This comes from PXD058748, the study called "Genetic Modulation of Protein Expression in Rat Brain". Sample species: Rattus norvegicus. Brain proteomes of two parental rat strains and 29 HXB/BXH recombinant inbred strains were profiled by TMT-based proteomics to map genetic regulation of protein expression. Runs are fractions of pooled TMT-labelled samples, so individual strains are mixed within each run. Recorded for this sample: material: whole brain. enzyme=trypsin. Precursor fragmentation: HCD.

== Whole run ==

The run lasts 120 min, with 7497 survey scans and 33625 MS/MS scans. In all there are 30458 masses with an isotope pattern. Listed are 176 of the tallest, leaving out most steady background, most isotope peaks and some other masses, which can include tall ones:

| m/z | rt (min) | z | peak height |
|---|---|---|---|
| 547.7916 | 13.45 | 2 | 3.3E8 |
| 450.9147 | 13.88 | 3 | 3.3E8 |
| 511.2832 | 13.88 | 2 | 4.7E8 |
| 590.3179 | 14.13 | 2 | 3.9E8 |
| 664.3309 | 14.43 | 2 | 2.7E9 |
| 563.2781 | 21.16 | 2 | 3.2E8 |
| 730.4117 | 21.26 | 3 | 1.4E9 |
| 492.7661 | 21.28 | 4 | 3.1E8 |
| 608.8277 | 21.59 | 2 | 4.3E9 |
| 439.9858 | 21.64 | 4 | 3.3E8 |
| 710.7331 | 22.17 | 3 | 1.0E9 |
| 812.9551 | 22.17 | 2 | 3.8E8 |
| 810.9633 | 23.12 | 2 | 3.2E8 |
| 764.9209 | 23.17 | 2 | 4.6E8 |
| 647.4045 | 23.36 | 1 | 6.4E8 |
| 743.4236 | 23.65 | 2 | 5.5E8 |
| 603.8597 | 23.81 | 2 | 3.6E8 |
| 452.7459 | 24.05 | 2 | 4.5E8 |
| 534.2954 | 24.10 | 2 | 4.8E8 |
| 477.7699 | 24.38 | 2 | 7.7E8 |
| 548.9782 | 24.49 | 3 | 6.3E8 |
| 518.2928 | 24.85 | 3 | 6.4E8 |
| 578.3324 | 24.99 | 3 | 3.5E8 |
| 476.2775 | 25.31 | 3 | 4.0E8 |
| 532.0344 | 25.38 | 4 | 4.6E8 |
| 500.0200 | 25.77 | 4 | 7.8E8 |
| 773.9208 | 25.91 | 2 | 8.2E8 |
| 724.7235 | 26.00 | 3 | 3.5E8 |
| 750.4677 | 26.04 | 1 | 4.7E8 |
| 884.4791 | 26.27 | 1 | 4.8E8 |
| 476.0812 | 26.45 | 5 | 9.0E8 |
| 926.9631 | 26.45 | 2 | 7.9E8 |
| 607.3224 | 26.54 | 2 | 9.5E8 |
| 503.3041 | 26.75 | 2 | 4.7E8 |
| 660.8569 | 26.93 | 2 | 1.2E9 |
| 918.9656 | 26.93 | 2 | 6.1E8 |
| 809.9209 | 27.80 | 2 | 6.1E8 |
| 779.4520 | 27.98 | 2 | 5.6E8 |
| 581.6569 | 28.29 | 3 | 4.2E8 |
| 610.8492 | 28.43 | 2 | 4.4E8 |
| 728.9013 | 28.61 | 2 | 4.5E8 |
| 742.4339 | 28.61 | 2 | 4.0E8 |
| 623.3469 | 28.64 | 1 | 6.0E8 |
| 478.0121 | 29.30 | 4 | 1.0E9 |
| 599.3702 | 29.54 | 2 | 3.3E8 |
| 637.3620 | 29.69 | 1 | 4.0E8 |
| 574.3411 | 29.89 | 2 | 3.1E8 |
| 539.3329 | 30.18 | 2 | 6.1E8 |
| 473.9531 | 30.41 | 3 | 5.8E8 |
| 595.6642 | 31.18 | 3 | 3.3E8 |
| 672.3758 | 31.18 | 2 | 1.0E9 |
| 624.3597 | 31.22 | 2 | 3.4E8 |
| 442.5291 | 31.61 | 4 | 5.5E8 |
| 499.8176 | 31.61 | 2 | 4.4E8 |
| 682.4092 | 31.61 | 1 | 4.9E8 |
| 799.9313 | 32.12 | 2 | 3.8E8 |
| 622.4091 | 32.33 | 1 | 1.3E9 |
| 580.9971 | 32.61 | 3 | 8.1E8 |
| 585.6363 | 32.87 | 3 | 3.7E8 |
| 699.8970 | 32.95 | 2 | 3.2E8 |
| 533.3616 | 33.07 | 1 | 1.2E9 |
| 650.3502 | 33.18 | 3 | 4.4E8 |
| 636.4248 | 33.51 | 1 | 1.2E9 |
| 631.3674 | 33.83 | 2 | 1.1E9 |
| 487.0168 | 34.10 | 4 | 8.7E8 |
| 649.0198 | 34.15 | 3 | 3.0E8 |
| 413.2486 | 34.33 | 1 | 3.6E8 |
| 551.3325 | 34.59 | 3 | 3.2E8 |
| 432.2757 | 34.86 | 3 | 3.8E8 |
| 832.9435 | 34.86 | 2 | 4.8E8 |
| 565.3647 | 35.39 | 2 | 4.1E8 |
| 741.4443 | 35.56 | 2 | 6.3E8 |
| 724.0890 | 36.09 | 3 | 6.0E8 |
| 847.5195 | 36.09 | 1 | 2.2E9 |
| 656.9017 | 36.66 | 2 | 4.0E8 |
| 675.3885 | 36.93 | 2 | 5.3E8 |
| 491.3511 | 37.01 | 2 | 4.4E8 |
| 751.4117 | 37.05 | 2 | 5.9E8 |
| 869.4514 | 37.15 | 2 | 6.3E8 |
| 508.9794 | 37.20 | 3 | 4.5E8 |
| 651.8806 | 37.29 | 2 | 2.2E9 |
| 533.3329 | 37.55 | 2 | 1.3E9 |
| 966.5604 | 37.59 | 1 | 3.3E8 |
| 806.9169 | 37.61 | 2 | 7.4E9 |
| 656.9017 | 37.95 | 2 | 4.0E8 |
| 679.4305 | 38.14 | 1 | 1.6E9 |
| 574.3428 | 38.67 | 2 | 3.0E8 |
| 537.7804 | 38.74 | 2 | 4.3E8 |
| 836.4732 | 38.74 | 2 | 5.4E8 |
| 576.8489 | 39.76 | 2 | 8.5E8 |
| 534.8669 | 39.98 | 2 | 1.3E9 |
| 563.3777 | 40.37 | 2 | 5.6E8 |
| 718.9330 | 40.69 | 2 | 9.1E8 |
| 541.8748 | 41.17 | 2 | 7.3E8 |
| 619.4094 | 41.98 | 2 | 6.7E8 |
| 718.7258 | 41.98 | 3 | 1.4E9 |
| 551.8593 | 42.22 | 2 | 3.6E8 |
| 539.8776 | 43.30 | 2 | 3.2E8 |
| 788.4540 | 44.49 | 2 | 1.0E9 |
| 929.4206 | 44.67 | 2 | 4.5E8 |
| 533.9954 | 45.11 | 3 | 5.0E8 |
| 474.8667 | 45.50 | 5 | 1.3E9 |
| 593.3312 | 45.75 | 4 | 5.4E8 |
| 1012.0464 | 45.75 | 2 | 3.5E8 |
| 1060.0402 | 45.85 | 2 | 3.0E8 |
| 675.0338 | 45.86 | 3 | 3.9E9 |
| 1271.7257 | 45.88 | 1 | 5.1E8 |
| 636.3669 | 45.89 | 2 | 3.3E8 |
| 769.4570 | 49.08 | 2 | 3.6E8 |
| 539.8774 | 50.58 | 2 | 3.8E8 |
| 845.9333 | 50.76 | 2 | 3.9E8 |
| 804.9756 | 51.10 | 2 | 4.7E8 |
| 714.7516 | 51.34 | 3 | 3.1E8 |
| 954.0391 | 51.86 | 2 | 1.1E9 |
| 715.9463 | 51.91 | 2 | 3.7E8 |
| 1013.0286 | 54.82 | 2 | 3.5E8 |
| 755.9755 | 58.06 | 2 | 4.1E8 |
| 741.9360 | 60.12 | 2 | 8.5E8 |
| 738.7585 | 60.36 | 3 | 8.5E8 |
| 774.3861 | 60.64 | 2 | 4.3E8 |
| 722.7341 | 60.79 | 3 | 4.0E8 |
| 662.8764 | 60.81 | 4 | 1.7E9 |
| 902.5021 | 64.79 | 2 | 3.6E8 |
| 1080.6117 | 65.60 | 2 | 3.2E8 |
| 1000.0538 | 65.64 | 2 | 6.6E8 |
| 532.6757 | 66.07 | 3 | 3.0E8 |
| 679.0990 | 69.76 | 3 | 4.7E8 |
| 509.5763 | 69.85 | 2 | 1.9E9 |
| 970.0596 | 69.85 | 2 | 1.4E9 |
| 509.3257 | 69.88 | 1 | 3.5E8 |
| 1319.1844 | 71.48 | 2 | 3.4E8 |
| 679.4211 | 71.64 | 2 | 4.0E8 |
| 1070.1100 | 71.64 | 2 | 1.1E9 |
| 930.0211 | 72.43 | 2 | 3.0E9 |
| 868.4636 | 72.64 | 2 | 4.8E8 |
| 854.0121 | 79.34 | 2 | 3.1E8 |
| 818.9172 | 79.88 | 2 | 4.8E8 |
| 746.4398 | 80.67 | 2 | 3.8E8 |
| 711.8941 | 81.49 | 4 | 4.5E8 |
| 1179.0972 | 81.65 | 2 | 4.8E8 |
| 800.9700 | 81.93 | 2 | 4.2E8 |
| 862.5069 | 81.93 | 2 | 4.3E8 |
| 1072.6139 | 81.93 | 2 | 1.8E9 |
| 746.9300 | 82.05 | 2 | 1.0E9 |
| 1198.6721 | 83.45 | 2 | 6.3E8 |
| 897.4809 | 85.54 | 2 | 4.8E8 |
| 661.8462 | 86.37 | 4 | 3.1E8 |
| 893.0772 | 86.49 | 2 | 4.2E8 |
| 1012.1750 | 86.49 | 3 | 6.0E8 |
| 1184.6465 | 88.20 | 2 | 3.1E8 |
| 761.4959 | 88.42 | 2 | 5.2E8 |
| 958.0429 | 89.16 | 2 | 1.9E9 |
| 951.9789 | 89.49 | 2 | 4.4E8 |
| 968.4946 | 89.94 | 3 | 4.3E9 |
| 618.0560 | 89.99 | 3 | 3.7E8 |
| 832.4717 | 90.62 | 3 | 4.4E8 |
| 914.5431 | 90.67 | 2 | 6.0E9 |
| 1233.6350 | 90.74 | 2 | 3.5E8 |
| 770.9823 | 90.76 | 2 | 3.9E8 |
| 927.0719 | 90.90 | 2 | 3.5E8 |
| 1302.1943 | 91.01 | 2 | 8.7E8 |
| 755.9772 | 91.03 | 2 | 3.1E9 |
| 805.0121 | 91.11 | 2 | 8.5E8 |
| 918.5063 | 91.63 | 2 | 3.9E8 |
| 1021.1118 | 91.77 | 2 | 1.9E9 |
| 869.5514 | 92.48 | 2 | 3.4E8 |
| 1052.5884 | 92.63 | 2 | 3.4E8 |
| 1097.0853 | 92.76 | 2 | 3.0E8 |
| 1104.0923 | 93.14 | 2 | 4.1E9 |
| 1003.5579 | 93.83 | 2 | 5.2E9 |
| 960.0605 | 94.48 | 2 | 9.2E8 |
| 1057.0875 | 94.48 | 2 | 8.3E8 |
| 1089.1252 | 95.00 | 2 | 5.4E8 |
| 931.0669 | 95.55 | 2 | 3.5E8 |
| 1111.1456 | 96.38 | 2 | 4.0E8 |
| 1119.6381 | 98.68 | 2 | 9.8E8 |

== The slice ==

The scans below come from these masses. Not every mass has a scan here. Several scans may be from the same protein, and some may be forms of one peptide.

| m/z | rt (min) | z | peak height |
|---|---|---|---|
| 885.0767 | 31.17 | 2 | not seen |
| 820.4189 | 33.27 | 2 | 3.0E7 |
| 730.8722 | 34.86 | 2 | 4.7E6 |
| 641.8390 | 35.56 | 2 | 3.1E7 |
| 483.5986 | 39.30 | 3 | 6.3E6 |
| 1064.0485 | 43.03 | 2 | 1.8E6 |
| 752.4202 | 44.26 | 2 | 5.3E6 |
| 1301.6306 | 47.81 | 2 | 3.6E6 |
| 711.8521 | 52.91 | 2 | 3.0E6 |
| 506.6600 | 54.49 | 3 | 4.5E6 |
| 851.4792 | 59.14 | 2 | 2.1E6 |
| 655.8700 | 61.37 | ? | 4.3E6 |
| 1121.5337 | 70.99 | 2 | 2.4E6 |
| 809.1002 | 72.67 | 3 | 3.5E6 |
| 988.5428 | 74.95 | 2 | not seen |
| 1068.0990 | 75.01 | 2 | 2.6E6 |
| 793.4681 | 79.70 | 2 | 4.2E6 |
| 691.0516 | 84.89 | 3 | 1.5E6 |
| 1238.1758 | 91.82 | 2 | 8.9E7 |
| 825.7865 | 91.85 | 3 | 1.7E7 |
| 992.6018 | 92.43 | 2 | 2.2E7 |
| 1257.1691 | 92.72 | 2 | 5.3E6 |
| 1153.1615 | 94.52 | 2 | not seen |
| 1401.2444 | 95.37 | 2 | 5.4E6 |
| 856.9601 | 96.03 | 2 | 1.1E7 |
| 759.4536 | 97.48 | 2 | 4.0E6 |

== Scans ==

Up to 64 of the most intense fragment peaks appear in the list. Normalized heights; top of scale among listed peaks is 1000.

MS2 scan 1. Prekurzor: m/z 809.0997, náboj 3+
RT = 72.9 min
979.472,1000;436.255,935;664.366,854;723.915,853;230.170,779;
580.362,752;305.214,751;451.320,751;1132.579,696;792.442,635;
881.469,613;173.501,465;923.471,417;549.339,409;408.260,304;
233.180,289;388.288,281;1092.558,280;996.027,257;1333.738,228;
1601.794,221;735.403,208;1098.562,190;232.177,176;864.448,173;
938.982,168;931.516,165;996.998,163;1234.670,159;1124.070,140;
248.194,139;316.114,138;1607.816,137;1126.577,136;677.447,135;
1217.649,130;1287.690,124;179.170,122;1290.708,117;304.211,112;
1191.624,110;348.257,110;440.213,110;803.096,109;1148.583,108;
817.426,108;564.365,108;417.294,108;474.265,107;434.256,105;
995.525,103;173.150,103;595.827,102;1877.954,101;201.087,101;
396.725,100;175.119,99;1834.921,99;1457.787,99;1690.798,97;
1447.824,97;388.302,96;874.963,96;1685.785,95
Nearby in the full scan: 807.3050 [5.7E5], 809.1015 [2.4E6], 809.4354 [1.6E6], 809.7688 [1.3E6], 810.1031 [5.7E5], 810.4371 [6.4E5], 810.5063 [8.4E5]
Fragment annotation: 451.320 y1 +K[TMTpro]; 580.362 y2 +E; 792.442 y4 +PD; 396.725 y4^2; 1234.670 y8; 1333.738 y9 +V; 723.915 y10^2 +I; 881.469 y13^2 +AED; 938.982 y14^2 +D; 995.525 y15^2 +L; 436.255 b1 +[TMTpro]-M; 549.339 b2 +L; 664.366 b3 +D; 735.403 b4 +A; 864.448 b5 +E; 979.472 b6 +D; 1092.558 b7 +I; 1191.624 b8 +V; 817.426 b12^2; 923.471 b14^2 +PD; 931.516 y5-NH3; 1217.649 y8-NH3; 408.260 a1; 803.096 precursor-H2O^3; 201.087 AE internal; 316.114 DAE internal; 305.214 cleaved tag
Candidates, best first:
#1 [TMTpro]-MLDAEDIVNTARPDEK[TMTpro], probability 99%
Source protein: Alpha-actinin-4 (Actn4, Q9QXQ0)

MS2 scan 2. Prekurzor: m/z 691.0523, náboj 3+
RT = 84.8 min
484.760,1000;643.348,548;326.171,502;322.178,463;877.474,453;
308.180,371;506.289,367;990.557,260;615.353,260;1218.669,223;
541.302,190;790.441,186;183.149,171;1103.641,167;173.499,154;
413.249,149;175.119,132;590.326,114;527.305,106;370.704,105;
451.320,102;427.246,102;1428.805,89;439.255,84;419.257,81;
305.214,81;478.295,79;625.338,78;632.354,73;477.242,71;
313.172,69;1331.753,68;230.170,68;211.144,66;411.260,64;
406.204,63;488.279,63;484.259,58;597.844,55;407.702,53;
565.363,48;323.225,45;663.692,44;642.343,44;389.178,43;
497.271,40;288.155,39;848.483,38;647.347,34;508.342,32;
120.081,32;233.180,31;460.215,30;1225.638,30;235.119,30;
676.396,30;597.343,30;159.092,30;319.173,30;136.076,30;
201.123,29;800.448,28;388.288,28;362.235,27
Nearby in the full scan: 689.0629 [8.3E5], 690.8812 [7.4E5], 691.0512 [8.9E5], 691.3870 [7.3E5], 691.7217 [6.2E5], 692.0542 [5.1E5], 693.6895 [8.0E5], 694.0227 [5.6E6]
Fragment annotation: 175.119 y1 +R; 319.173 y3 +GS; 406.204 y4 +S; 477.242 y5 +A; 590.326 y6 +L; 790.441 y8 +VT; 877.474 y9 +S; 990.557 y10 +L; 1103.641 y11 +L; 1218.669 y12 +D; 1331.753 y13 +L; 1428.805 y14 +P; 362.235 b1 +[TMTpro]-G; 419.257 b2 +G; 506.289 b3 +S; 643.348 b4 +H; 322.178 b4^2; 370.704 b5^2 +P; 427.246 b6^2 +L; 484.760 b7^2 +D; 541.302 b8^2 +L; 597.844 b9^2 +L; 389.178 y4-NH3; 460.215 y5-NH3; 488.279 b3-H2O; 625.338 b4-H2O; 313.172 b4-H2O^2; 632.354 b10-H2O^2; 478.295 a3; 615.353 a4; 183.149 PL-CO internal; 201.123 LS internal; 211.144 PL internal; 235.119 HP internal; 288.155 SVT internal; 326.171 PLD internal; 439.255 PLDL internal; 305.214 cleaved tag
Candidates, best first:
#1 [TMTpro]-GGSHPLDLLSVTLASGSR, probability 99%
Source protein: sphingosine kinase (Sphk2, A6JB73)

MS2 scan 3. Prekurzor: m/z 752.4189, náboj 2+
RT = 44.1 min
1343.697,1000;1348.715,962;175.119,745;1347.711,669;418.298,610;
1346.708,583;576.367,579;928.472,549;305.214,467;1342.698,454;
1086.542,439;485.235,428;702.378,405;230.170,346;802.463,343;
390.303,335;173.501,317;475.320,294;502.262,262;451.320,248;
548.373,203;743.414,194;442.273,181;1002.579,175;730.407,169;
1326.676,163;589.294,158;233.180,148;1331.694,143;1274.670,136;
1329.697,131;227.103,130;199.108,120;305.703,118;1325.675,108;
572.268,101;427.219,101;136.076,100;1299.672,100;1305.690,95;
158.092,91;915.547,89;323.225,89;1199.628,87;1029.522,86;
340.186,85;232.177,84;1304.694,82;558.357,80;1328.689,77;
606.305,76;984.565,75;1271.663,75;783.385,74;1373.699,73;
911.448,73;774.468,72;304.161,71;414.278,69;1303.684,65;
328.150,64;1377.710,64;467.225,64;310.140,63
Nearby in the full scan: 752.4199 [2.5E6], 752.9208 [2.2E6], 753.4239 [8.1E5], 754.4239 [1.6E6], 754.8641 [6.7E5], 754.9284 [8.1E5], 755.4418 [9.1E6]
Fragment annotation: 175.119 y1 +R; 304.161 y2 +E; 502.262 y4 +PT; 589.294 y5 +S; 702.378 y6 +L; 928.472 y8 +PE; 1029.522 y9 +T; 1086.542 y10 +G; 418.298 b1 +[TMTpro]-L; 475.320 b2 +G; 576.367 b3 +T; 802.463 b5 +PE; 915.547 b6 +L; 1002.579 b7 +S; 158.092 y1-NH3; 485.235 y4-NH3; 572.268 y5-NH3; 911.448 y8-NH3; 558.357 b3-H2O; 984.565 b7-H2O; 390.303 a1; 548.373 a3; 774.468 a5; 743.414 precursor-H2O^2; 199.108 TP internal; 227.103 PE internal; 310.140 TPE-H2O internal; 328.150 TPE internal; 340.186 PEL internal; 427.219 PELS internal; 305.214 cleaved tag
Candidates, best first:
#1 [TMTpro]-LGTPELSPTER, probability 99%
Source protein: Acetyl-CoA carboxylase 1 (Acaca, P11497)

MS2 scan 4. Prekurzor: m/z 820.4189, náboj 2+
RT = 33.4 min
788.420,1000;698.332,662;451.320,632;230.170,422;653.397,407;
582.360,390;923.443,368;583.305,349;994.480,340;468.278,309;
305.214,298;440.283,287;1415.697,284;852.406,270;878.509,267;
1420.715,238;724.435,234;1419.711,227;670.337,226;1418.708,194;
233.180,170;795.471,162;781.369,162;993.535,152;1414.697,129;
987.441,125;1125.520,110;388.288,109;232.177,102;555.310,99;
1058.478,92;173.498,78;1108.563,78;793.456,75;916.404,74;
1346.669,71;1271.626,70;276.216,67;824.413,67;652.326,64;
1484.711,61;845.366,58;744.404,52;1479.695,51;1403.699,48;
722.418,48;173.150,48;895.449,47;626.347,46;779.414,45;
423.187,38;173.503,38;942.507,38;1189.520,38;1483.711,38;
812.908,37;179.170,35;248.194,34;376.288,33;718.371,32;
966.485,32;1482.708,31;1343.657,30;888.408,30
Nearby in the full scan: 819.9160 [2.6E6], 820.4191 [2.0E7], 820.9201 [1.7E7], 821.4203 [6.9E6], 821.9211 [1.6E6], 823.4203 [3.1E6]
Fragment annotation: 451.320 y1 +K[TMTpro]; 582.360 y2 +M; 653.397 y3 +A; 724.435 y4 +A; 795.471 y5 +A; 942.507 y6 +M[Oxidation]; 468.278 b1 +[TMTpro]-Y; 583.305 b2 +D; 698.332 b3 +D; 845.366 b4 +M[Oxidation]; 916.404 b5 +A; 987.441 b6 +A; 1058.478 b7 +A; 1189.520 b8 +M; 878.509 y6-CH4SO; 993.535 y7-CH4SO; 1108.563 y8-CH4SO; 781.369 b4-CH4SO; 852.406 b5-CH4SO; 923.443 b6-CH4SO; 994.480 b7-CH4SO; 1125.520 b8-CH4SO; 440.283 a1; 555.310 a2; 670.337 a3; 888.408 a5; 788.420 precursor-CH4SO^2; 305.214 cleaved tag
Candidates, best first:
#1 [TMTpro]-YDDM[Oxidation]AAAMK[TMTpro], probability 99%
Source protein: 14-3-3 protein gamma (Ywhag, P61983) (or a close relative)

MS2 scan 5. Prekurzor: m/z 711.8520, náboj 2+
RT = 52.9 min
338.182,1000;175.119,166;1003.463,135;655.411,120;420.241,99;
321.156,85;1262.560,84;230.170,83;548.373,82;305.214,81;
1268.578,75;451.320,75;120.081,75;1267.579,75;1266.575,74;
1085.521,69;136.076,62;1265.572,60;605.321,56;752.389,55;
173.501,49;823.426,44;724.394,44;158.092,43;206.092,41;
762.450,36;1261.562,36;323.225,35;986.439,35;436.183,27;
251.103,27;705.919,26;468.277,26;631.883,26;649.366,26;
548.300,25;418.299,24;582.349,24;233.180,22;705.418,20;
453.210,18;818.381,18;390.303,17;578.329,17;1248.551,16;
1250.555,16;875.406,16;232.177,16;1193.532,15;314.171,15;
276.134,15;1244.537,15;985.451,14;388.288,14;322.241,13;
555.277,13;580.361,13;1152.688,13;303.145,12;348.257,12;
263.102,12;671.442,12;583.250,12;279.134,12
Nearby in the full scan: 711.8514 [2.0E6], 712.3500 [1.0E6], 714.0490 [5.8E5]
Fragment annotation: 175.119 y1 +R; 338.182 y2 +Y; 453.210 y3 +D; 818.381 y6 +FAF; 875.406 y7 +G; 1003.463 y8 +Q; 420.241 b1 +[TMTpro]-D; 548.300 b2 +Q; 605.321 b3 +G; 752.389 b4 +F; 823.426 b5 +A; 1085.521 b7 +FD; 158.092 y1-NH3; 321.156 y2-NH3; 436.183 y3-NH3; 583.250 y4-NH3; 985.451 y8-H2O; 986.439 y8-NH3; 724.394 a4; 263.102 FD internal; 276.134 GFA internal; 120.081 immonium F; 136.076 immonium Y; 305.214 cleaved tag
Candidates, best first:
#1 [TMTpro]-DQGFAFDYR, probability 99%
Source protein: Adenylate cyclase type 8 (Adcy8, P40146)

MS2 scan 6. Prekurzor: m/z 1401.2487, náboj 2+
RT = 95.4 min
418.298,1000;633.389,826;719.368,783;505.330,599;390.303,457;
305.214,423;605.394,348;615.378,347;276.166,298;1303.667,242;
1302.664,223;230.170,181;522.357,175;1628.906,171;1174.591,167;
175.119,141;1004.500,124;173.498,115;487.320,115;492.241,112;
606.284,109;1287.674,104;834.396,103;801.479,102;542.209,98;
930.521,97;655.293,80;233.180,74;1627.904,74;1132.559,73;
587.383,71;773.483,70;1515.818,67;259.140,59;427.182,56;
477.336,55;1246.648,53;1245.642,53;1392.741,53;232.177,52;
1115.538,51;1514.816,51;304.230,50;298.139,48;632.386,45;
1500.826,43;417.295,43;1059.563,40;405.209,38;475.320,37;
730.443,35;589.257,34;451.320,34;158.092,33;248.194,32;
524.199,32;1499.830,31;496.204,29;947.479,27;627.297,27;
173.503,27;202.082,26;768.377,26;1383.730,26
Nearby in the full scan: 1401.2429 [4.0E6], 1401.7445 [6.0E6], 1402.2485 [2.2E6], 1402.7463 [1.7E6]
Fragment annotation: 175.119 y1 +R; 276.166 y2 +T; 405.209 y3 +E; 492.241 y4 +S; 606.284 y5 +N; 719.368 y6 +L; 834.396 y7 +D; 947.479 y8 +L; 1004.500 y9 +G; 1132.559 y10 +Q; 1245.642 y11 +L; 1302.664 y12 +G; 1514.816 y14 +IV; 1627.904 y15 +L; 418.298 b1 +[TMTpro]-L; 505.330 b2 +S; 633.389 b3 +Q; 730.443 b4 +P; 801.479 b5 +A; 930.521 b6 +E; 1059.563 b7 +E; 1174.591 b8 +D; 1287.674 b9 +L; 1499.830 b11 +IV; 158.092 y1-NH3; 259.140 y2-NH3; 589.257 y5-NH3; 1115.538 y10-NH3; 487.320 b2-H2O; 615.378 b3-H2O; 1383.730 b10-NH3; 390.303 a1; 477.336 a2; 605.394 a3; 773.483 a5; 1392.741 precursor-NH3^2; 202.082 NS internal; 298.139 PAE internal; 427.182 PAEE internal; 542.209 PAEED internal; 655.293 PAEEDL internal; 305.214 cleaved tag; 1246.648 y11 M+1; 1303.667 y12 M+1; 1500.826 b11 M+1; 1515.818 y14 M+1
Candidates, best first:
#1 [TMTpro]-LSQPAEEDLIVGLQGLDLNSETR, probability 99%
Source protein: Protein deacetylase HDAC6 (Hdac6, A0A8I6GM68)

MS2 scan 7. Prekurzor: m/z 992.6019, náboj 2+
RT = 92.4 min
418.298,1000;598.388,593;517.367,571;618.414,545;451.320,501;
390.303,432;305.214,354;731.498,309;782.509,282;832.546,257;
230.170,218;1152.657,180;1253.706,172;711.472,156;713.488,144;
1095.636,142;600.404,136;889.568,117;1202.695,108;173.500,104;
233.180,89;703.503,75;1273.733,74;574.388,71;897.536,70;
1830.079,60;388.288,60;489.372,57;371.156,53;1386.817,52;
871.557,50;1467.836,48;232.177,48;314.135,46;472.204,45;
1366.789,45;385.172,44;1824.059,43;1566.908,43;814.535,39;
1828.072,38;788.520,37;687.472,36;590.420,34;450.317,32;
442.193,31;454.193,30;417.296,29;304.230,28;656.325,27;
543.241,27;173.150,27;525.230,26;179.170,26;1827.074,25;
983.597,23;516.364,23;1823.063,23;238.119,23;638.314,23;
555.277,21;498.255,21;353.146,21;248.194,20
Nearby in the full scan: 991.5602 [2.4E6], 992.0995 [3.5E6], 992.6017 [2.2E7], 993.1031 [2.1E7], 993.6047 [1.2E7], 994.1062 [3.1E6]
Fragment annotation: 451.320 y1 +K[TMTpro]; 598.388 y2 +F; 711.472 y3 +I; 782.509 y4 +A; 897.536 y5 +D; 1095.636 y7 +PT; 1152.657 y8 +G; 1253.706 y9 +T; 1366.789 y10 +I; 1467.836 y11 +T; 1566.908 y12 +V; 418.298 b1 +[TMTpro]-I; 517.367 b2 +V; 618.414 b3 +T; 731.498 b4 +I; 832.546 b5 +T; 889.568 b6 +G; 1202.695 b9 +PTD; 1273.733 b10 +A; 1386.817 b11 +I; 600.404 b3-H2O; 713.488 b4-H2O; 814.535 b5-H2O; 871.557 b6-H2O; 390.303 a1; 489.372 a2; 590.420 a3; 703.503 a4; 983.597 precursor-H2O^2; 314.135 PTD internal; 371.156 GPTD internal; 385.172 PTDA internal; 498.255 PTDAI internal; 305.214 cleaved tag
Candidates, best first:
#1 [TMTpro]-IVTITGPTDAIFK[TMTpro], probability 99%
Source protein: Poly(rC) binding protein 3 (Pcbp3, A0ABK0LBV7)

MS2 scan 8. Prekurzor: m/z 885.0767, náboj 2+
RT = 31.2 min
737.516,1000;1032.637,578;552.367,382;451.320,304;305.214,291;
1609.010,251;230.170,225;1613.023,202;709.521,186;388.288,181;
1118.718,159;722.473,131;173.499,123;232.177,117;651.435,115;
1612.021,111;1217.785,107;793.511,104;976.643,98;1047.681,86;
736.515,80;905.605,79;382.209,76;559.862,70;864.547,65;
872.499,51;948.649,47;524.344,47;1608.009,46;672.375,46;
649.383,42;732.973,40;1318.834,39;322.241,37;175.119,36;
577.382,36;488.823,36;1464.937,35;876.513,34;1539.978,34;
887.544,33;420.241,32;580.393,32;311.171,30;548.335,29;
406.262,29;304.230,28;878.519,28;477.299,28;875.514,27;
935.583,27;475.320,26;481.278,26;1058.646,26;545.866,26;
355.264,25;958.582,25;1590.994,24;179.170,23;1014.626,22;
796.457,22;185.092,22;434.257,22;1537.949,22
Fragment annotation: 451.320 y1 +K[TMTpro]; 552.367 y2 +T; 651.435 y3 +V; 722.473 y4 +A; 793.511 y5 +A; 864.547 y6 +A; 935.583 y7 +A; 1032.637 y8 +P; 737.516 b1 +[TMTpro]-K[TMTpro]; 905.605 b3 +PA; 976.643 b4 +A; 488.823 b4^2; 1047.681 b5 +A; 524.344 b5^2; 1118.718 b6 +A; 559.862 b6^2; 1217.785 b7 +V; 1318.834 b8 +T; 1014.626 y8-H2O; 709.521 a1; 948.649 a4; 311.171 PAAA internal; 382.209 PAAAA internal; 481.278 PAAAAV internal; 305.214 cleaved tag
Candidates, best first:
#1 [TMTpro]-K[TMTpro]PAAAAVTK[TMTpro], probability 99%
Source protein: H1.2 linker histone, cluster member (H1f2, A0A0G2K654)

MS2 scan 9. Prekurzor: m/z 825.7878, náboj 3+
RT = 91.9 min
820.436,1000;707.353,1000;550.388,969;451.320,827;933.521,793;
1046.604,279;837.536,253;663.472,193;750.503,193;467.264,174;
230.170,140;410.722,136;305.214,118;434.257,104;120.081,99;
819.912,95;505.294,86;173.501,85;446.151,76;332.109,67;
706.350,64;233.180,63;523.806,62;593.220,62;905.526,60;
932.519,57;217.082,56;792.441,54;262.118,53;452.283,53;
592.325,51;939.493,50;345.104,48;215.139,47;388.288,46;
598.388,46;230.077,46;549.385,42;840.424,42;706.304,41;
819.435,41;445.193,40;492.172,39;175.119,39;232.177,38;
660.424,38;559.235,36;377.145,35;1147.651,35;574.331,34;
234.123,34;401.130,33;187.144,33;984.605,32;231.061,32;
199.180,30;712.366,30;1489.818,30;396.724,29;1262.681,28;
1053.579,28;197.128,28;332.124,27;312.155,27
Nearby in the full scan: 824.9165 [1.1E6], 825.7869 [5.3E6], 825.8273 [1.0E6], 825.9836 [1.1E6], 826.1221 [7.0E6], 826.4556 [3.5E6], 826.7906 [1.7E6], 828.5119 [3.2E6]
Fragment annotation: 451.320 y1 +K[TMTpro]; 550.388 y2 +V; 663.472 y3 +I; 750.503 y4 +S; 837.536 y5 +S; 984.605 y6 +F; 434.257 b1 +[TMTpro]-E; 505.294 b2 +A; 592.325 b3 +S; 707.353 b4 +D; 820.436 b5 +I; 933.521 b6 +I; 1046.604 b7 +L; 1147.651 b8 +T; 1262.681 b9 +D; 792.441 a5; 905.526 a6; 187.144 LT-CO internal; 197.128 LT-H2O internal; 215.139 LT internal; 217.082 TD internal; 230.077 DN internal; 231.061 DD internal; 234.123 NF-CO internal; 262.118 NF internal; 332.109 TDD internal; 345.104 DDN internal; 377.145 DNF internal; 445.193 LTDD internal; 446.151 TDDN internal; 492.172 DDNF internal; 120.081 immonium F; 305.214 cleaved tag
Candidates, best first:
#1 [TMTpro]-EASDIILTDDNFSSIVK[TMTpro], probability 99%
Source protein: Plasma membrane calcium-transporting ATPase 2 (Atp2b2, P11506)

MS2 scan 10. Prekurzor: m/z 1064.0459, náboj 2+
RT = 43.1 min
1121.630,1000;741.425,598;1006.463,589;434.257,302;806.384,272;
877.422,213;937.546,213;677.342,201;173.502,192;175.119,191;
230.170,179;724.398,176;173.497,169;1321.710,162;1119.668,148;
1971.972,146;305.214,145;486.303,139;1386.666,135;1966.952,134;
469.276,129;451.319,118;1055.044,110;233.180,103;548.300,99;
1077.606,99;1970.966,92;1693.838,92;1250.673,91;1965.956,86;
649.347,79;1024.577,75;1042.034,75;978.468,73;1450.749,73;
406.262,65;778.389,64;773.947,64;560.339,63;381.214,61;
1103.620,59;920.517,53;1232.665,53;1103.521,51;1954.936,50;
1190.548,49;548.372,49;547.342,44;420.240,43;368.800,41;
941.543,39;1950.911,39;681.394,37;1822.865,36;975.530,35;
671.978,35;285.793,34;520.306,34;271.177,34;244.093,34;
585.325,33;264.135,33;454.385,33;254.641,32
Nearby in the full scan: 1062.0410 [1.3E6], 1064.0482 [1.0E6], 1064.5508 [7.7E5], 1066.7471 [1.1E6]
Fragment annotation: 175.119 y1 +R; 486.303 y4 +PTL; 741.425 y7 +PGT; 937.546 y9 +PV; 469.276 y9^2; 1024.577 y10 +S; 1121.630 y11 +P; 1250.673 y12 +E; 1321.710 y13 +A; 1450.749 y14 +E; 1693.838 y16 +NE; 434.257 b1 +[TMTpro]-E; 548.300 b2 +N; 677.342 b3 +E; 806.384 b4 +E; 877.422 b5 +A; 1006.463 b6 +E; 1103.521 b7 +P; 1190.548 b8 +S; 1386.666 b10 +PV; 271.177 y2-NH3; 724.398 y7-NH3; 920.517 y9-NH3; 1103.620 y11-H2O; 1232.665 y12-H2O; 1822.865 b15-NH3; 406.262 a1; 520.306 a2; 649.347 a3; 778.389 a4; 978.468 a6; 1055.044 precursor-H2O^2; 244.093 NE internal; 381.214 PSPV internal; 305.214 cleaved tag
Candidates, best first:
#1 [TMTpro]-ENEEAEPSPVPGTPTLR, probability 99%
Source protein: ATP-binding cassette subfamily C member 4 (Abcc4, F1M3J4)

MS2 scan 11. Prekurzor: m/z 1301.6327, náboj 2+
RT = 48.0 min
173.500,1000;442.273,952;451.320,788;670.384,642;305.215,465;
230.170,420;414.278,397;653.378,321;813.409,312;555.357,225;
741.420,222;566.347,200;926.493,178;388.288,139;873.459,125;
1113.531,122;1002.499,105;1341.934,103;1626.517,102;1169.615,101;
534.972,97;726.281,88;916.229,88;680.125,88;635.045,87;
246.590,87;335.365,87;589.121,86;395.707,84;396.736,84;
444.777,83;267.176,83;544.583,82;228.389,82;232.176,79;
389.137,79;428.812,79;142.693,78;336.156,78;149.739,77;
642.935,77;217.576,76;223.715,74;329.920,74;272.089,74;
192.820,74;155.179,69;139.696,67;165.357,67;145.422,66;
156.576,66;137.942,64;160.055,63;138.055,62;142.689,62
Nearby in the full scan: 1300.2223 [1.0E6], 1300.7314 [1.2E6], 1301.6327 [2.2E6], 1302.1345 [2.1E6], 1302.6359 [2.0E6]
Fragment annotation: 451.320 y1 +K[TMTpro]; 566.347 y2 +D; 653.378 y3 +S; 813.409 y4 +C[Carbamidomethyl]; 926.493 y5 +I; 1169.615 y8 +ATA; 442.273 b1 +[TMTpro]-H; 555.357 b2 +L; 670.384 b3 +D; 741.420 b4 +A; 1113.531 b7-H2O; 414.278 a1; 305.215 cleaved tag
Candidates, best first:
#1 [TMTpro]-HLDAC[Carbamidomethyl]ETMGNATAIC[Carbamidomethyl]SDK[TMTpro], probability 99%
Source protein: Plasma membrane calcium-transporting ATPase 2 (Atp2b2, P11506) (or a close relative)

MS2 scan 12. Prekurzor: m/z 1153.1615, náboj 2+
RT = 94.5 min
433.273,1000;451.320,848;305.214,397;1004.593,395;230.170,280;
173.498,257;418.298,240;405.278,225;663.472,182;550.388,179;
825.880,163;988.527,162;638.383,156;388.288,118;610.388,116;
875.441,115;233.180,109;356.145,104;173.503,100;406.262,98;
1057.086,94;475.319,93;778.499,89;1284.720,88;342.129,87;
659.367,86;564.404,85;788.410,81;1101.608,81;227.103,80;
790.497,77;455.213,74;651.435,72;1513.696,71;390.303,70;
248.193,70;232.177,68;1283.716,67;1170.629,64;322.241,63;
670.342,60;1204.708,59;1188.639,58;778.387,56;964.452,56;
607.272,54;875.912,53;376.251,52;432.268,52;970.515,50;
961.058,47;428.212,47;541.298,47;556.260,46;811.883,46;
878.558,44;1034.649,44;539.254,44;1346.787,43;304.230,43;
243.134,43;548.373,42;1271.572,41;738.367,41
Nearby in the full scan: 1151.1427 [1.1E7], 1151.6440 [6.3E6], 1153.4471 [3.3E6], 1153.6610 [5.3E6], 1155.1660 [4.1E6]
Fragment annotation: 451.320 y1 +K[TMTpro]; 550.388 y2 +V; 663.472 y3 +I; 778.499 y4 +D; 1004.593 y6 +PE; 1204.708 y8 +SL; 433.273 b1 +[TMTpro]-Q; 659.367 b3 +PE; 788.410 b4 +E; 875.441 b5 +S; 988.527 b6 +L; 1101.608 b7 +L; 1188.639 b8 +S; 970.515 b6-H2O; 1170.629 b8-H2O; 1283.716 b9-H2O; 405.278 a1; 227.103 PE internal; 342.129 PED internal; 356.145 PEE internal; 455.213 LPED internal; 556.260 PEESL internal; 305.214 cleaved tag; 1284.720 b9-H2O M+1
Candidates, best first:
#1 [TMTpro]-QPEESLLSLPEDIVK[TMTpro], probability 99%
Source protein: Adenylate cyclase type 8 (Adcy8, P40146)

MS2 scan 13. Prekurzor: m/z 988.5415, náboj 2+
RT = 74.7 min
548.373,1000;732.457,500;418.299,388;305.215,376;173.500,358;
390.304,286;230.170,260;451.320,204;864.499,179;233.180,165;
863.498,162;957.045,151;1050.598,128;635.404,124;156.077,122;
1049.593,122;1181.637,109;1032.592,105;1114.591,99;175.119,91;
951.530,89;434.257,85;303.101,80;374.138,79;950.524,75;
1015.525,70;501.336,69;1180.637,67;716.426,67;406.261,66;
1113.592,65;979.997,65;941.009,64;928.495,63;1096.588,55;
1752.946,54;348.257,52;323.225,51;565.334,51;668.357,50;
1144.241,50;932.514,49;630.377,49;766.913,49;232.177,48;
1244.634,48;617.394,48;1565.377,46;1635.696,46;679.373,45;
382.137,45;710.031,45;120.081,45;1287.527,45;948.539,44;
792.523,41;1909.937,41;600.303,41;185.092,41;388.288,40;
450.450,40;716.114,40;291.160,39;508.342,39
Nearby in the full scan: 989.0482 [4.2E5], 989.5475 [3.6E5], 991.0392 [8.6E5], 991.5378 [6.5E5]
Fragment annotation: 451.320 y1 +K[TMTpro]; 548.373 y2 +P; 635.404 y3 +S; 732.457 y4 +P; 863.498 y5 +M; 1049.593 y7 +SV; 418.299 b1 +[TMTpro]-I; 565.334 b2 +M[Oxidation]; 679.373 b3 +N; 1113.592 b7; 1244.634 b8 +M; 617.394 y3-H2O; 501.336 b2-CH4SO; 716.426 b4-CH4SO; 950.524 b6-CH4SO; 1180.637 b8-CH4SO; 390.304 a1; 185.092 PS internal; 120.081 immonium F; 305.215 cleaved tag; 864.499 y5 M+1; 951.530 b6-CH4SO M+1; 1050.598 y7 M+1
Candidates, best first:
#1 [TMTpro]-IM[Oxidation]NTFSVMPSPK[TMTpro], probability 99%
Source protein: Tubulin beta-2A chain (Tubb2a, P85108) (or a close relative)

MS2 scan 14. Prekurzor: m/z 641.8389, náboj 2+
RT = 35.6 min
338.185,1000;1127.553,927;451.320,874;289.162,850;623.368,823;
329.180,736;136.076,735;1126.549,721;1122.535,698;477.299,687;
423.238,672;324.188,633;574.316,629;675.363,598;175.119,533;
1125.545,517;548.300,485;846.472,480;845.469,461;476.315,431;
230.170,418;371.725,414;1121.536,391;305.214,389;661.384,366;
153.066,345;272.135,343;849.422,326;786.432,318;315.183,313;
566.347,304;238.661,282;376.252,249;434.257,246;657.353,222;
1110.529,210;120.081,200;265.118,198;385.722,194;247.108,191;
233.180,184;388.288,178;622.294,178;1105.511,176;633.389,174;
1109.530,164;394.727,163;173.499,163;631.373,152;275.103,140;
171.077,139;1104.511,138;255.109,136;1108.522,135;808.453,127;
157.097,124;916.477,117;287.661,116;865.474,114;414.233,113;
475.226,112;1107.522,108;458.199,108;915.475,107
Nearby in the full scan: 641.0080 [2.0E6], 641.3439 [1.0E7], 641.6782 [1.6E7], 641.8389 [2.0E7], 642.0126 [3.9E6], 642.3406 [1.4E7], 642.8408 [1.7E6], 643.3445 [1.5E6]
Fragment annotation: 175.119 y1 +R; 289.162 y2 +N; 475.226 y4 +GE; 622.294 y5 +F; 849.422 y7 +NI; 434.257 b1 +[TMTpro]-E; 548.300 b2 +N; 661.384 b3 +I; 808.453 b4 +F; 865.474 b5 +G; 272.135 y2-NH3; 458.199 y4-NH3; 633.389 a3; 120.081 immonium F; 305.214 cleaved tag
Candidates, best first:
#1 [TMTpro]-ENIFGENR, probability 99%
Source protein: Protein kinase C delta type (Prkcd, P09215)

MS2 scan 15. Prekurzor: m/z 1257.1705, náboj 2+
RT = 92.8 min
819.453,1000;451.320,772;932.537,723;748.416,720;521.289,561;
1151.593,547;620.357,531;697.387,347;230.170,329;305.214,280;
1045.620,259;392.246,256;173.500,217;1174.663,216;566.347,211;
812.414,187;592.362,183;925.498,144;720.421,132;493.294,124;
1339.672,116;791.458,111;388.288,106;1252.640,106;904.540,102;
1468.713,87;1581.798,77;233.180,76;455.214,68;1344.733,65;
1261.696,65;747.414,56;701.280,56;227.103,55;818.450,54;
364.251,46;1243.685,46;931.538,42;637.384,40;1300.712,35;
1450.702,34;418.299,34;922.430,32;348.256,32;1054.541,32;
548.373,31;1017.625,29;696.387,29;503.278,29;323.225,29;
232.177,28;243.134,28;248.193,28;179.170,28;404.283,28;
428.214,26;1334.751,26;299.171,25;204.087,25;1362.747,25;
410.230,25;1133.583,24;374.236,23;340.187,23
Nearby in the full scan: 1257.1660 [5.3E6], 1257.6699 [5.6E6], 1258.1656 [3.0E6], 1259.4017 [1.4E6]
Fragment annotation: 451.320 y1 +K[TMTpro]; 566.347 y2 +D; 697.387 y3 +M; 812.414 y4 +D; 925.498 y5 +L; 1054.541 y6 +E; 1151.593 y7 +P; 1252.640 y8 +T; 1339.672 y9 +S; 1468.713 y10 +E; 1581.798 y11 +I; 392.246 b1 +[TMTpro]-S; 521.289 b2 +E; 620.357 b3 +V; 748.416 b4 +Q; 819.453 b5 +A; 932.537 b6 +I; 1045.620 b7 +I; 1174.663 b8 +E; 1261.696 b9 +S; 1362.747 b10 +T; 1133.583 y7-H2O; 1450.702 y10-H2O; 503.278 b2-H2O; 1243.685 b9-H2O; 1344.733 b10-H2O; 364.251 a1; 493.294 a2; 592.362 a3; 720.421 a4; 791.458 a5; 904.540 a6; 1017.625 a7; 1334.751 a10; 227.103 PE internal; 243.134 IE internal; 299.171 VQA internal; 340.187 PEL internal; 428.214 EVQA internal; 455.214 PELD internal; 701.280 PELDMD internal; 305.214 cleaved tag
Candidates, best first:
#1 [TMTpro]-SEVQAIIESTPELDMDK[TMTpro], probability 99%
Source protein: C-Jun-amino-terminal kinase-interacting protein 4 (Spag9, A0A0G2K6E8)

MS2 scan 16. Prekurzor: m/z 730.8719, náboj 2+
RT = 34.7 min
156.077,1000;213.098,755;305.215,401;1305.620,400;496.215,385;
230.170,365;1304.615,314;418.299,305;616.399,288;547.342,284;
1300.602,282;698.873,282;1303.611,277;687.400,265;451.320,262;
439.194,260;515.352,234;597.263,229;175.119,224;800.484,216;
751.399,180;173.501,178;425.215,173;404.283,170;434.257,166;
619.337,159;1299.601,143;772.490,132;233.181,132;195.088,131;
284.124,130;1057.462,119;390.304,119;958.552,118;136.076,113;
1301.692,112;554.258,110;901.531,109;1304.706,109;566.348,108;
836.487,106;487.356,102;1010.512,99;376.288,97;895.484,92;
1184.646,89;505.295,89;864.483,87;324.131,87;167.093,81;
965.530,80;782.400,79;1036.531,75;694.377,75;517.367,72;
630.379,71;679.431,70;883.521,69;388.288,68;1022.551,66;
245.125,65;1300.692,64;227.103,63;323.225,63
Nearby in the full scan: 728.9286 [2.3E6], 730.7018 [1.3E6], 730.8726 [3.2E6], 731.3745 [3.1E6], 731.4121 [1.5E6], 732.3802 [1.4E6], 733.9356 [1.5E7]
Fragment annotation: 175.119 y1 +R; 425.215 y3 +YS; 554.258 y4 +E; 1057.462 y8; 404.283 b1 +[TMTpro]-V; 517.367 b2 +L; 1036.531 b6; 245.125 y2-NH3; 376.288 a1; 136.076 immonium Y; 305.215 cleaved tag
Candidates, best first:
#1 [TMTpro]-VLC[Carbamidomethyl]TEEYSR, probability 90%
Source protein: Netrin G2 (Ntng2, A0A8I5ZVI0)

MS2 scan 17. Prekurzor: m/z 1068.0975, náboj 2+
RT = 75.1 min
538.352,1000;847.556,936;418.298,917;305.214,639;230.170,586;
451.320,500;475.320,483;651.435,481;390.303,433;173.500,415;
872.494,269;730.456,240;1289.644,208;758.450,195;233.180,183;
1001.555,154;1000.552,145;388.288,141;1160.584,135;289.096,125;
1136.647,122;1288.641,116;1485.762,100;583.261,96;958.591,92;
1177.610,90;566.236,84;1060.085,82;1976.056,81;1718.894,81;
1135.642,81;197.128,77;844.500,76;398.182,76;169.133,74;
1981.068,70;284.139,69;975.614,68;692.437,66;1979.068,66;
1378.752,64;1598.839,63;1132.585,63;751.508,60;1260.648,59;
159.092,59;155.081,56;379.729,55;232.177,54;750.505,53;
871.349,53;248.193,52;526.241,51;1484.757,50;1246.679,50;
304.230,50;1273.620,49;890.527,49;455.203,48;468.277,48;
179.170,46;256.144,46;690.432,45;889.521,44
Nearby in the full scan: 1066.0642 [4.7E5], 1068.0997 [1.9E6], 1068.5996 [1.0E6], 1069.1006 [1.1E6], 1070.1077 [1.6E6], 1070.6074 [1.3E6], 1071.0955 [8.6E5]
Fragment annotation: 451.320 y1 +K[TMTpro]; 538.352 y2 +S; 651.435 y3 +I; 750.505 y4 +V; 847.556 y5 +P; 975.614 y6 +Q; 1135.642 y7 +C[Carbamidomethyl]; 418.298 b1 +[TMTpro]-L; 475.320 b2 +G; 758.450 b4 +PW; 872.494 b5 +N; 1000.552 b6 +Q; 1160.584 b7 +C[Carbamidomethyl]; 1288.641 b8 +Q; 1484.757 b10 +PV; 958.591 y6-NH3; 1246.679 y8-NH3; 390.303 a1; 730.456 a4; 844.500 a5; 1132.585 a7; 1260.648 a8; 155.081 GP internal; 169.133 PV-CO internal; 197.128 PV internal; 256.144 PW-CO internal; 284.139 PW internal; 289.096 QC[Carbamidomethyl] internal; 398.182 PWN internal; 455.203 GPWN internal; 526.241 PWNQ internal; 159.092 immonium W; 305.214 cleaved tag; 1001.555 b6 M+1
Candidates, best first:
#1 [TMTpro]-LGPWNQC[Carbamidomethyl]QPVISK[TMTpro], probability 99%
Source protein: Thrombospondin type-1 domain-containing protein 7A (Thsd7a, F1MA97)

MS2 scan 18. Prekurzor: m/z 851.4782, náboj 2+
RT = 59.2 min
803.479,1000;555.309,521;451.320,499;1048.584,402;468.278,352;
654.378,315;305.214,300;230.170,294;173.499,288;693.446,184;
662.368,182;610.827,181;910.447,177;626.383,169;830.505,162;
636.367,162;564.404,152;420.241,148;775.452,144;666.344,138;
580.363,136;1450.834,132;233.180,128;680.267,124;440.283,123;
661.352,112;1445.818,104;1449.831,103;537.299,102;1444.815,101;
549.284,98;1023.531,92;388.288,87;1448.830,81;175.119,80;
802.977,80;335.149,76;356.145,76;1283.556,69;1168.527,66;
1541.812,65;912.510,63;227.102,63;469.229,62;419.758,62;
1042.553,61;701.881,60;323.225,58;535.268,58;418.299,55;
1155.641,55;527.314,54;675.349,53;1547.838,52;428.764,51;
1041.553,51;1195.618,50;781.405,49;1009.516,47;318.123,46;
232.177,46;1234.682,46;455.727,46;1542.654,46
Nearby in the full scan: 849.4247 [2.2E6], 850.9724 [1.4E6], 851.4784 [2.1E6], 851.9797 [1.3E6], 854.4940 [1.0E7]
Fragment annotation: 451.320 y1 +K[TMTpro]; 580.363 y2 +E; 693.446 y3 +L; 1048.584 y6 +PEE; 1234.682 y8 +SV; 468.278 b1 +[TMTpro]-Y; 555.309 b2 +S; 654.378 b3 +V; 1009.516 b6 +PEE; 537.299 b2-H2O; 636.367 b3-H2O; 440.283 a1; 527.314 a2; 626.383 a3; 356.145 PEE internal; 469.229 PEEL internal; 305.214 cleaved tag
Candidates, best first:
#1 [TMTpro]-YSVPEELEK[TMTpro], probability 99%
Source protein: Protocadherin gamma a12 (Pcdhga12, D4A498)

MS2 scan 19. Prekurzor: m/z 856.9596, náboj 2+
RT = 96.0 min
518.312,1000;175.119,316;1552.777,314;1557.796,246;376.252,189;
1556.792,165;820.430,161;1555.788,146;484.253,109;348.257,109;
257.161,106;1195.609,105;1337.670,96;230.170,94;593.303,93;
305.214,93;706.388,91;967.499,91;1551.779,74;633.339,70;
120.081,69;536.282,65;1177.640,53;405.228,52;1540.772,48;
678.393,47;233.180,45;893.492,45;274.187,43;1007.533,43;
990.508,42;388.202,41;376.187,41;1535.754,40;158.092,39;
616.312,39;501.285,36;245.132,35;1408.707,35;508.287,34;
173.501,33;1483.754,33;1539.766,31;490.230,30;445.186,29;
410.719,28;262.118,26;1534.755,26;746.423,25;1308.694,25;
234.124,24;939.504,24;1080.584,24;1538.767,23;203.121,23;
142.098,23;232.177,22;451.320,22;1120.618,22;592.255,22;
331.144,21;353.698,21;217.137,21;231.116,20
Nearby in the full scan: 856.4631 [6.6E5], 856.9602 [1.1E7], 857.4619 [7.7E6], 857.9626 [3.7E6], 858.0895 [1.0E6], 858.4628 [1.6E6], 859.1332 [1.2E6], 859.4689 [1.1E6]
Fragment annotation: 175.119 y1 +R; 274.187 y2 +V; 405.228 y3 +M; 518.312 y4 +L; 633.339 y5 +D; 746.423 y6 +I; 893.492 y7 +F; 1007.533 y8 +N; 1120.618 y9 +L; 1177.640 y10 +G; 1337.670 y11 +C[Carbamidomethyl]; 376.252 b1 +[TMTpro]-A; 536.282 b2 +C[Carbamidomethyl]; 593.303 b3 +G; 706.388 b4 +L; 820.430 b5 +N; 967.499 b6 +F; 1080.584 b7 +I; 1195.609 b8 +D; 1308.694 b9 +L; 158.092 y1-NH3; 257.161 y2-NH3; 388.202 y3-NH3; 501.285 y4-NH3; 616.312 y5-NH3; 990.508 y8-NH3; 348.257 a1; 508.287 a2; 678.393 a4; 939.504 a6; 203.121 MV-CO internal; 217.137 LM-CO internal; 231.116 MV internal; 234.124 NF-CO internal; 245.132 LM internal; 262.118 NF internal; 331.144 C[Carbamidomethyl]GL internal; 376.187 FID internal; 445.186 C[Carbamidomethyl]GLN internal; 490.230 NFID internal; 120.081 immonium F; 305.214 cleaved tag
Candidates, best first:
#1 [TMTpro]-AC[Carbamidomethyl]GLNFIDLMVR, probability 99%
Source protein: Vesicle amine transport 1-like (Vat1l, M0R3N4)

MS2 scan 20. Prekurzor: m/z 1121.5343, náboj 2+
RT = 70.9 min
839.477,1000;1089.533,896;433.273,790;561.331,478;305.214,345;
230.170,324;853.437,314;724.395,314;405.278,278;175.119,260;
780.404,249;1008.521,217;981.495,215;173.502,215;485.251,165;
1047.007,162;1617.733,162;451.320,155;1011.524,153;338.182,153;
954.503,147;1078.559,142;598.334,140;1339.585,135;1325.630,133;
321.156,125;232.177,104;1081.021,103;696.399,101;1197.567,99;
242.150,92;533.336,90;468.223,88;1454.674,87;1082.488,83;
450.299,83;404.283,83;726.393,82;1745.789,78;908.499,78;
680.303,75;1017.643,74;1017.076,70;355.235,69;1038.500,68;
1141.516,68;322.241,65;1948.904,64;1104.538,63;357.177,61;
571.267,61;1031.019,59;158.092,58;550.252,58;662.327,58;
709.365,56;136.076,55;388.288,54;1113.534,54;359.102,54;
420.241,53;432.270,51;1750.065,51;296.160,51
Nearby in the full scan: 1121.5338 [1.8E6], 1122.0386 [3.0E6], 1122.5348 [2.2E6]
Fragment annotation: 175.119 y1 +R; 338.182 y2 +Y; 485.251 y3 +F; 598.334 y4 +L; 726.393 y5 +Q; 839.477 y6 +L; 954.503 y7 +D; 433.273 b1 +[TMTpro]-Q; 561.331 b2 +Q; 724.395 b3 +Y; 853.437 b4 +E; 981.495 b5 +Q; 1141.516 b6 +C[Carbamidomethyl]; 158.092 y1-NH3; 321.156 y2-NH3; 468.223 y3-NH3; 709.365 y5-NH3; 1197.567 y9-CH4SO; 1325.630 y10-CH4SO; 1454.674 y11-CH4SO; 1617.733 y12-CH4SO; 1745.789 y13-CH4SO; 1339.585 b8-CH4SO; 405.278 a1; 533.336 a2; 696.399 a3; 1113.534 a6; 1089.533 precursor-CH4SO^2; 242.150 LQ internal; 355.235 LQL internal; 357.177 DLQ internal; 136.076 immonium Y; 305.214 cleaved tag
Candidates, best first:
#1 [TMTpro]-QQYEQC[Carbamidomethyl]M[Oxidation]DLQLFYR, probability 99%
Source protein: Spectrin alpha chain, non-erythrocytic 1 (Sptan1, P16086)

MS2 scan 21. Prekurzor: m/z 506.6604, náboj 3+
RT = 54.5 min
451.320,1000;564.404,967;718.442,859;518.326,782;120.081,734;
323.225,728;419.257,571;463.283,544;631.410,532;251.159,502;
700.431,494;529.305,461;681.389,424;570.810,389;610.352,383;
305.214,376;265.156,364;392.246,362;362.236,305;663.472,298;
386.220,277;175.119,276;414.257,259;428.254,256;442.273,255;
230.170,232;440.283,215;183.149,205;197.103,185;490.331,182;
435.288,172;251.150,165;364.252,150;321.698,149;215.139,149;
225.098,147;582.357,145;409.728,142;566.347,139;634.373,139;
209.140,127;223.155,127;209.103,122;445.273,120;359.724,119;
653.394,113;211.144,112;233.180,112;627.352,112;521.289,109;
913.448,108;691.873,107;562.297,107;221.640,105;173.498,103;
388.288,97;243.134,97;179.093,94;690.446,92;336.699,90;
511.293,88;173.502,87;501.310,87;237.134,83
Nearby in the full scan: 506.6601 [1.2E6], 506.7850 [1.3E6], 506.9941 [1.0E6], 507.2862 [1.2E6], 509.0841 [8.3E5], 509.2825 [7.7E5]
Fragment annotation: 451.320 y1 +K[TMTpro]; 564.404 y2 +I; 663.472 y3 +V; 419.257 b1 +[TMTpro]-N; 518.326 b2 +V; 631.410 b3 +L; 718.442 b4 +S; 428.254 b5^2 +H; 700.431 b4-H2O; 490.331 a2; 690.446 a4; 305.214 cleaved tag
Candidates, best first:
#1 [TMTpro]-NVLSHVIK[TMTpro], probability 99%
Source protein: DnaJ (Hsp40) homolog, subfamily C, member 28 (Dnajc28, A0A8I6ACY5)

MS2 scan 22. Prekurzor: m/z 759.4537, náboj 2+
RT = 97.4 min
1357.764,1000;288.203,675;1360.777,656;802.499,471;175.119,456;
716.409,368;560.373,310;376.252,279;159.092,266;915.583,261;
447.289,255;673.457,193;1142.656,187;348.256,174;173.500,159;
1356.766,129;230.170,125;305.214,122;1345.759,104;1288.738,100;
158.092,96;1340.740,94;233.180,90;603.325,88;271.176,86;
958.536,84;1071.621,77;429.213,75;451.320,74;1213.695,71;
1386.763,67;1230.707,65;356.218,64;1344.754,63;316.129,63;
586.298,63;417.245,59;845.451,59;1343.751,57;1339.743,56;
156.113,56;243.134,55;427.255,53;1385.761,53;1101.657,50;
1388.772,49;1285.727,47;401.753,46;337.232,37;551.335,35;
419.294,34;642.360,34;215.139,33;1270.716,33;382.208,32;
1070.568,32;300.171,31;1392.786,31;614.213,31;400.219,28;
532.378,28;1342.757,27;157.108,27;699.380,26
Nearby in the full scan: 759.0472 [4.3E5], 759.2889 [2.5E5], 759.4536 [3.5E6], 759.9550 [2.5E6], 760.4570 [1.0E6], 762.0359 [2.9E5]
Fragment annotation: 175.119 y1 +R; 288.203 y2 +L; 417.245 y3 +E; 603.325 y4 +W; 716.409 y5 +L; 845.451 y6 +E; 958.536 y7 +L; 1071.621 y8 +L; 1142.656 y9 +A; 376.252 b1 +[TMTpro]-A; 447.289 b2 +A; 560.373 b3 +L; 673.457 b4 +L; 802.499 b5 +E; 915.583 b6 +L; 1101.657 b7 +W; 1230.707 b8 +E; 157.108 y1-H2O; 158.092 y1-NH3; 271.176 y2-NH3; 400.219 y3-NH3; 586.298 y4-NH3; 699.380 y5-NH3; 348.256 a1; 419.294 a2; 532.378 a3; 215.139 LE-CO internal; 243.134 LE internal; 300.171 LW internal; 316.129 WE internal; 356.218 LLE internal; 427.255 ALLE internal; 429.213 ELW internal; 159.092 immonium W; 305.214 cleaved tag
Candidates, best first:
#1 [TMTpro]-AALLELWELR, probability 99%
Source protein: Spectrin alpha chain, non-erythrocytic 1 (Sptan1, P16086)

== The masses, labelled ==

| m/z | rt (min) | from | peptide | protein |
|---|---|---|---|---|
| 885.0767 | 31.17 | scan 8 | [TMTpro]-K[TMTpro]PAAAAVTK[TMTpro] | H1f2 |
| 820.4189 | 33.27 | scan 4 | [TMTpro]-YDDM[Oxidation]AAAMK[TMTpro] | Ywhag (or a close relative) |
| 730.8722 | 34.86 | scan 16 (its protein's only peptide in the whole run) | [TMTpro]-VLC[Carbamidomethyl]TEEYSR | Ntng2 (rests on one peptide) |
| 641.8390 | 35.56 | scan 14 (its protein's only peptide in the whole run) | [TMTpro]-ENIFGENR | Prkcd (rests on one peptide) |
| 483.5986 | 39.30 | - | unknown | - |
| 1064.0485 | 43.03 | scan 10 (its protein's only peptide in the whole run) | [TMTpro]-ENEEAEPSPVPGTPTLR | Abcc4 (rests on one peptide) |
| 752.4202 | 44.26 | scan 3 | [TMTpro]-LGTPELSPTER | Acaca |
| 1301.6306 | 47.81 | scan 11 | [TMTpro]-HLDAC[Carbamidomethyl]ETMGNATAIC[Carbamidomethyl]SDK[TMTpro] | Atp2b2 (or a close relative) |
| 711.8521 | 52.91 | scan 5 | [TMTpro]-DQGFAFDYR | Adcy8 |
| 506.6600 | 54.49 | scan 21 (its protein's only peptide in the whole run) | [TMTpro]-NVLSHVIK[TMTpro] | Dnajc28 (rests on one peptide) |
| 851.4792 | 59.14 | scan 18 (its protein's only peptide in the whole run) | [TMTpro]-YSVPEELEK[TMTpro] | Pcdhga12 (rests on one peptide) |
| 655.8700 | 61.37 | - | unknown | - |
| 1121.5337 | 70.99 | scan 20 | [TMTpro]-QQYEQC[Carbamidomethyl]M[Oxidation]DLQLFYR | Sptan1 |
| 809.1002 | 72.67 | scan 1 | [TMTpro]-MLDAEDIVNTARPDEK[TMTpro] | Actn4 |
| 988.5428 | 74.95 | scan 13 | [TMTpro]-IM[Oxidation]NTFSVMPSPK[TMTpro] | Tubb2a (or a close relative) |
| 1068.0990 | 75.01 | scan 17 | [TMTpro]-LGPWNQC[Carbamidomethyl]QPVISK[TMTpro] | Thsd7a |
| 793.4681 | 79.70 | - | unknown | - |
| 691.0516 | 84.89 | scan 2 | [TMTpro]-GGSHPLDLLSVTLASGSR | Sphk2 |
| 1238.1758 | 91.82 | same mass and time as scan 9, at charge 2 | [TMTpro]-EASDIILTDDNFSSIVK[TMTpro] | Atp2b2 |
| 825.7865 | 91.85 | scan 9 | [TMTpro]-EASDIILTDDNFSSIVK[TMTpro] | Atp2b2 |
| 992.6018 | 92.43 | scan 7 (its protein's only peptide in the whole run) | [TMTpro]-IVTITGPTDAIFK[TMTpro] | Pcbp3 (rests on one peptide) |
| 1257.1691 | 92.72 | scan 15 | [TMTpro]-SEVQAIIESTPELDMDK[TMTpro] | Spag9 |
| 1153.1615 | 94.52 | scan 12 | [TMTpro]-QPEESLLSLPEDIVK[TMTpro] | Adcy8 |
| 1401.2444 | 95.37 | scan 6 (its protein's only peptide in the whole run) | [TMTpro]-LSQPAEEDLIVGLQGLDLNSETR | Hdac6 (rests on one peptide) |
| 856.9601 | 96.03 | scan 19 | [TMTpro]-AC[Carbamidomethyl]GLNFIDLMVR | Vat1l |
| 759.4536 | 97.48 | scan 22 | [TMTpro]-AALLELWELR | Sptan1 |

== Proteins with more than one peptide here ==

- Scans 5 and 12: 2 peptides of Adenylate cyclase type 8 (Adcy8, P40146). These scans cover residues 586-600 and 1139-1147 of its 1248 residues.
- Scans 9 and 11: 2 peptides of Plasma membrane calcium-transporting ATPase 2 (Atp2b2, P11506). These scans cover residues 483-500 and 847-863 of its 1243 residues. 1 of the peptides could also come from a close relative.
- Scans 20 and 22: 2 peptides of Spectrin alpha chain, non-erythrocytic 1 (Sptan1, P16086). These scans cover residues 450-459 and 461-474 of its 2472 residues.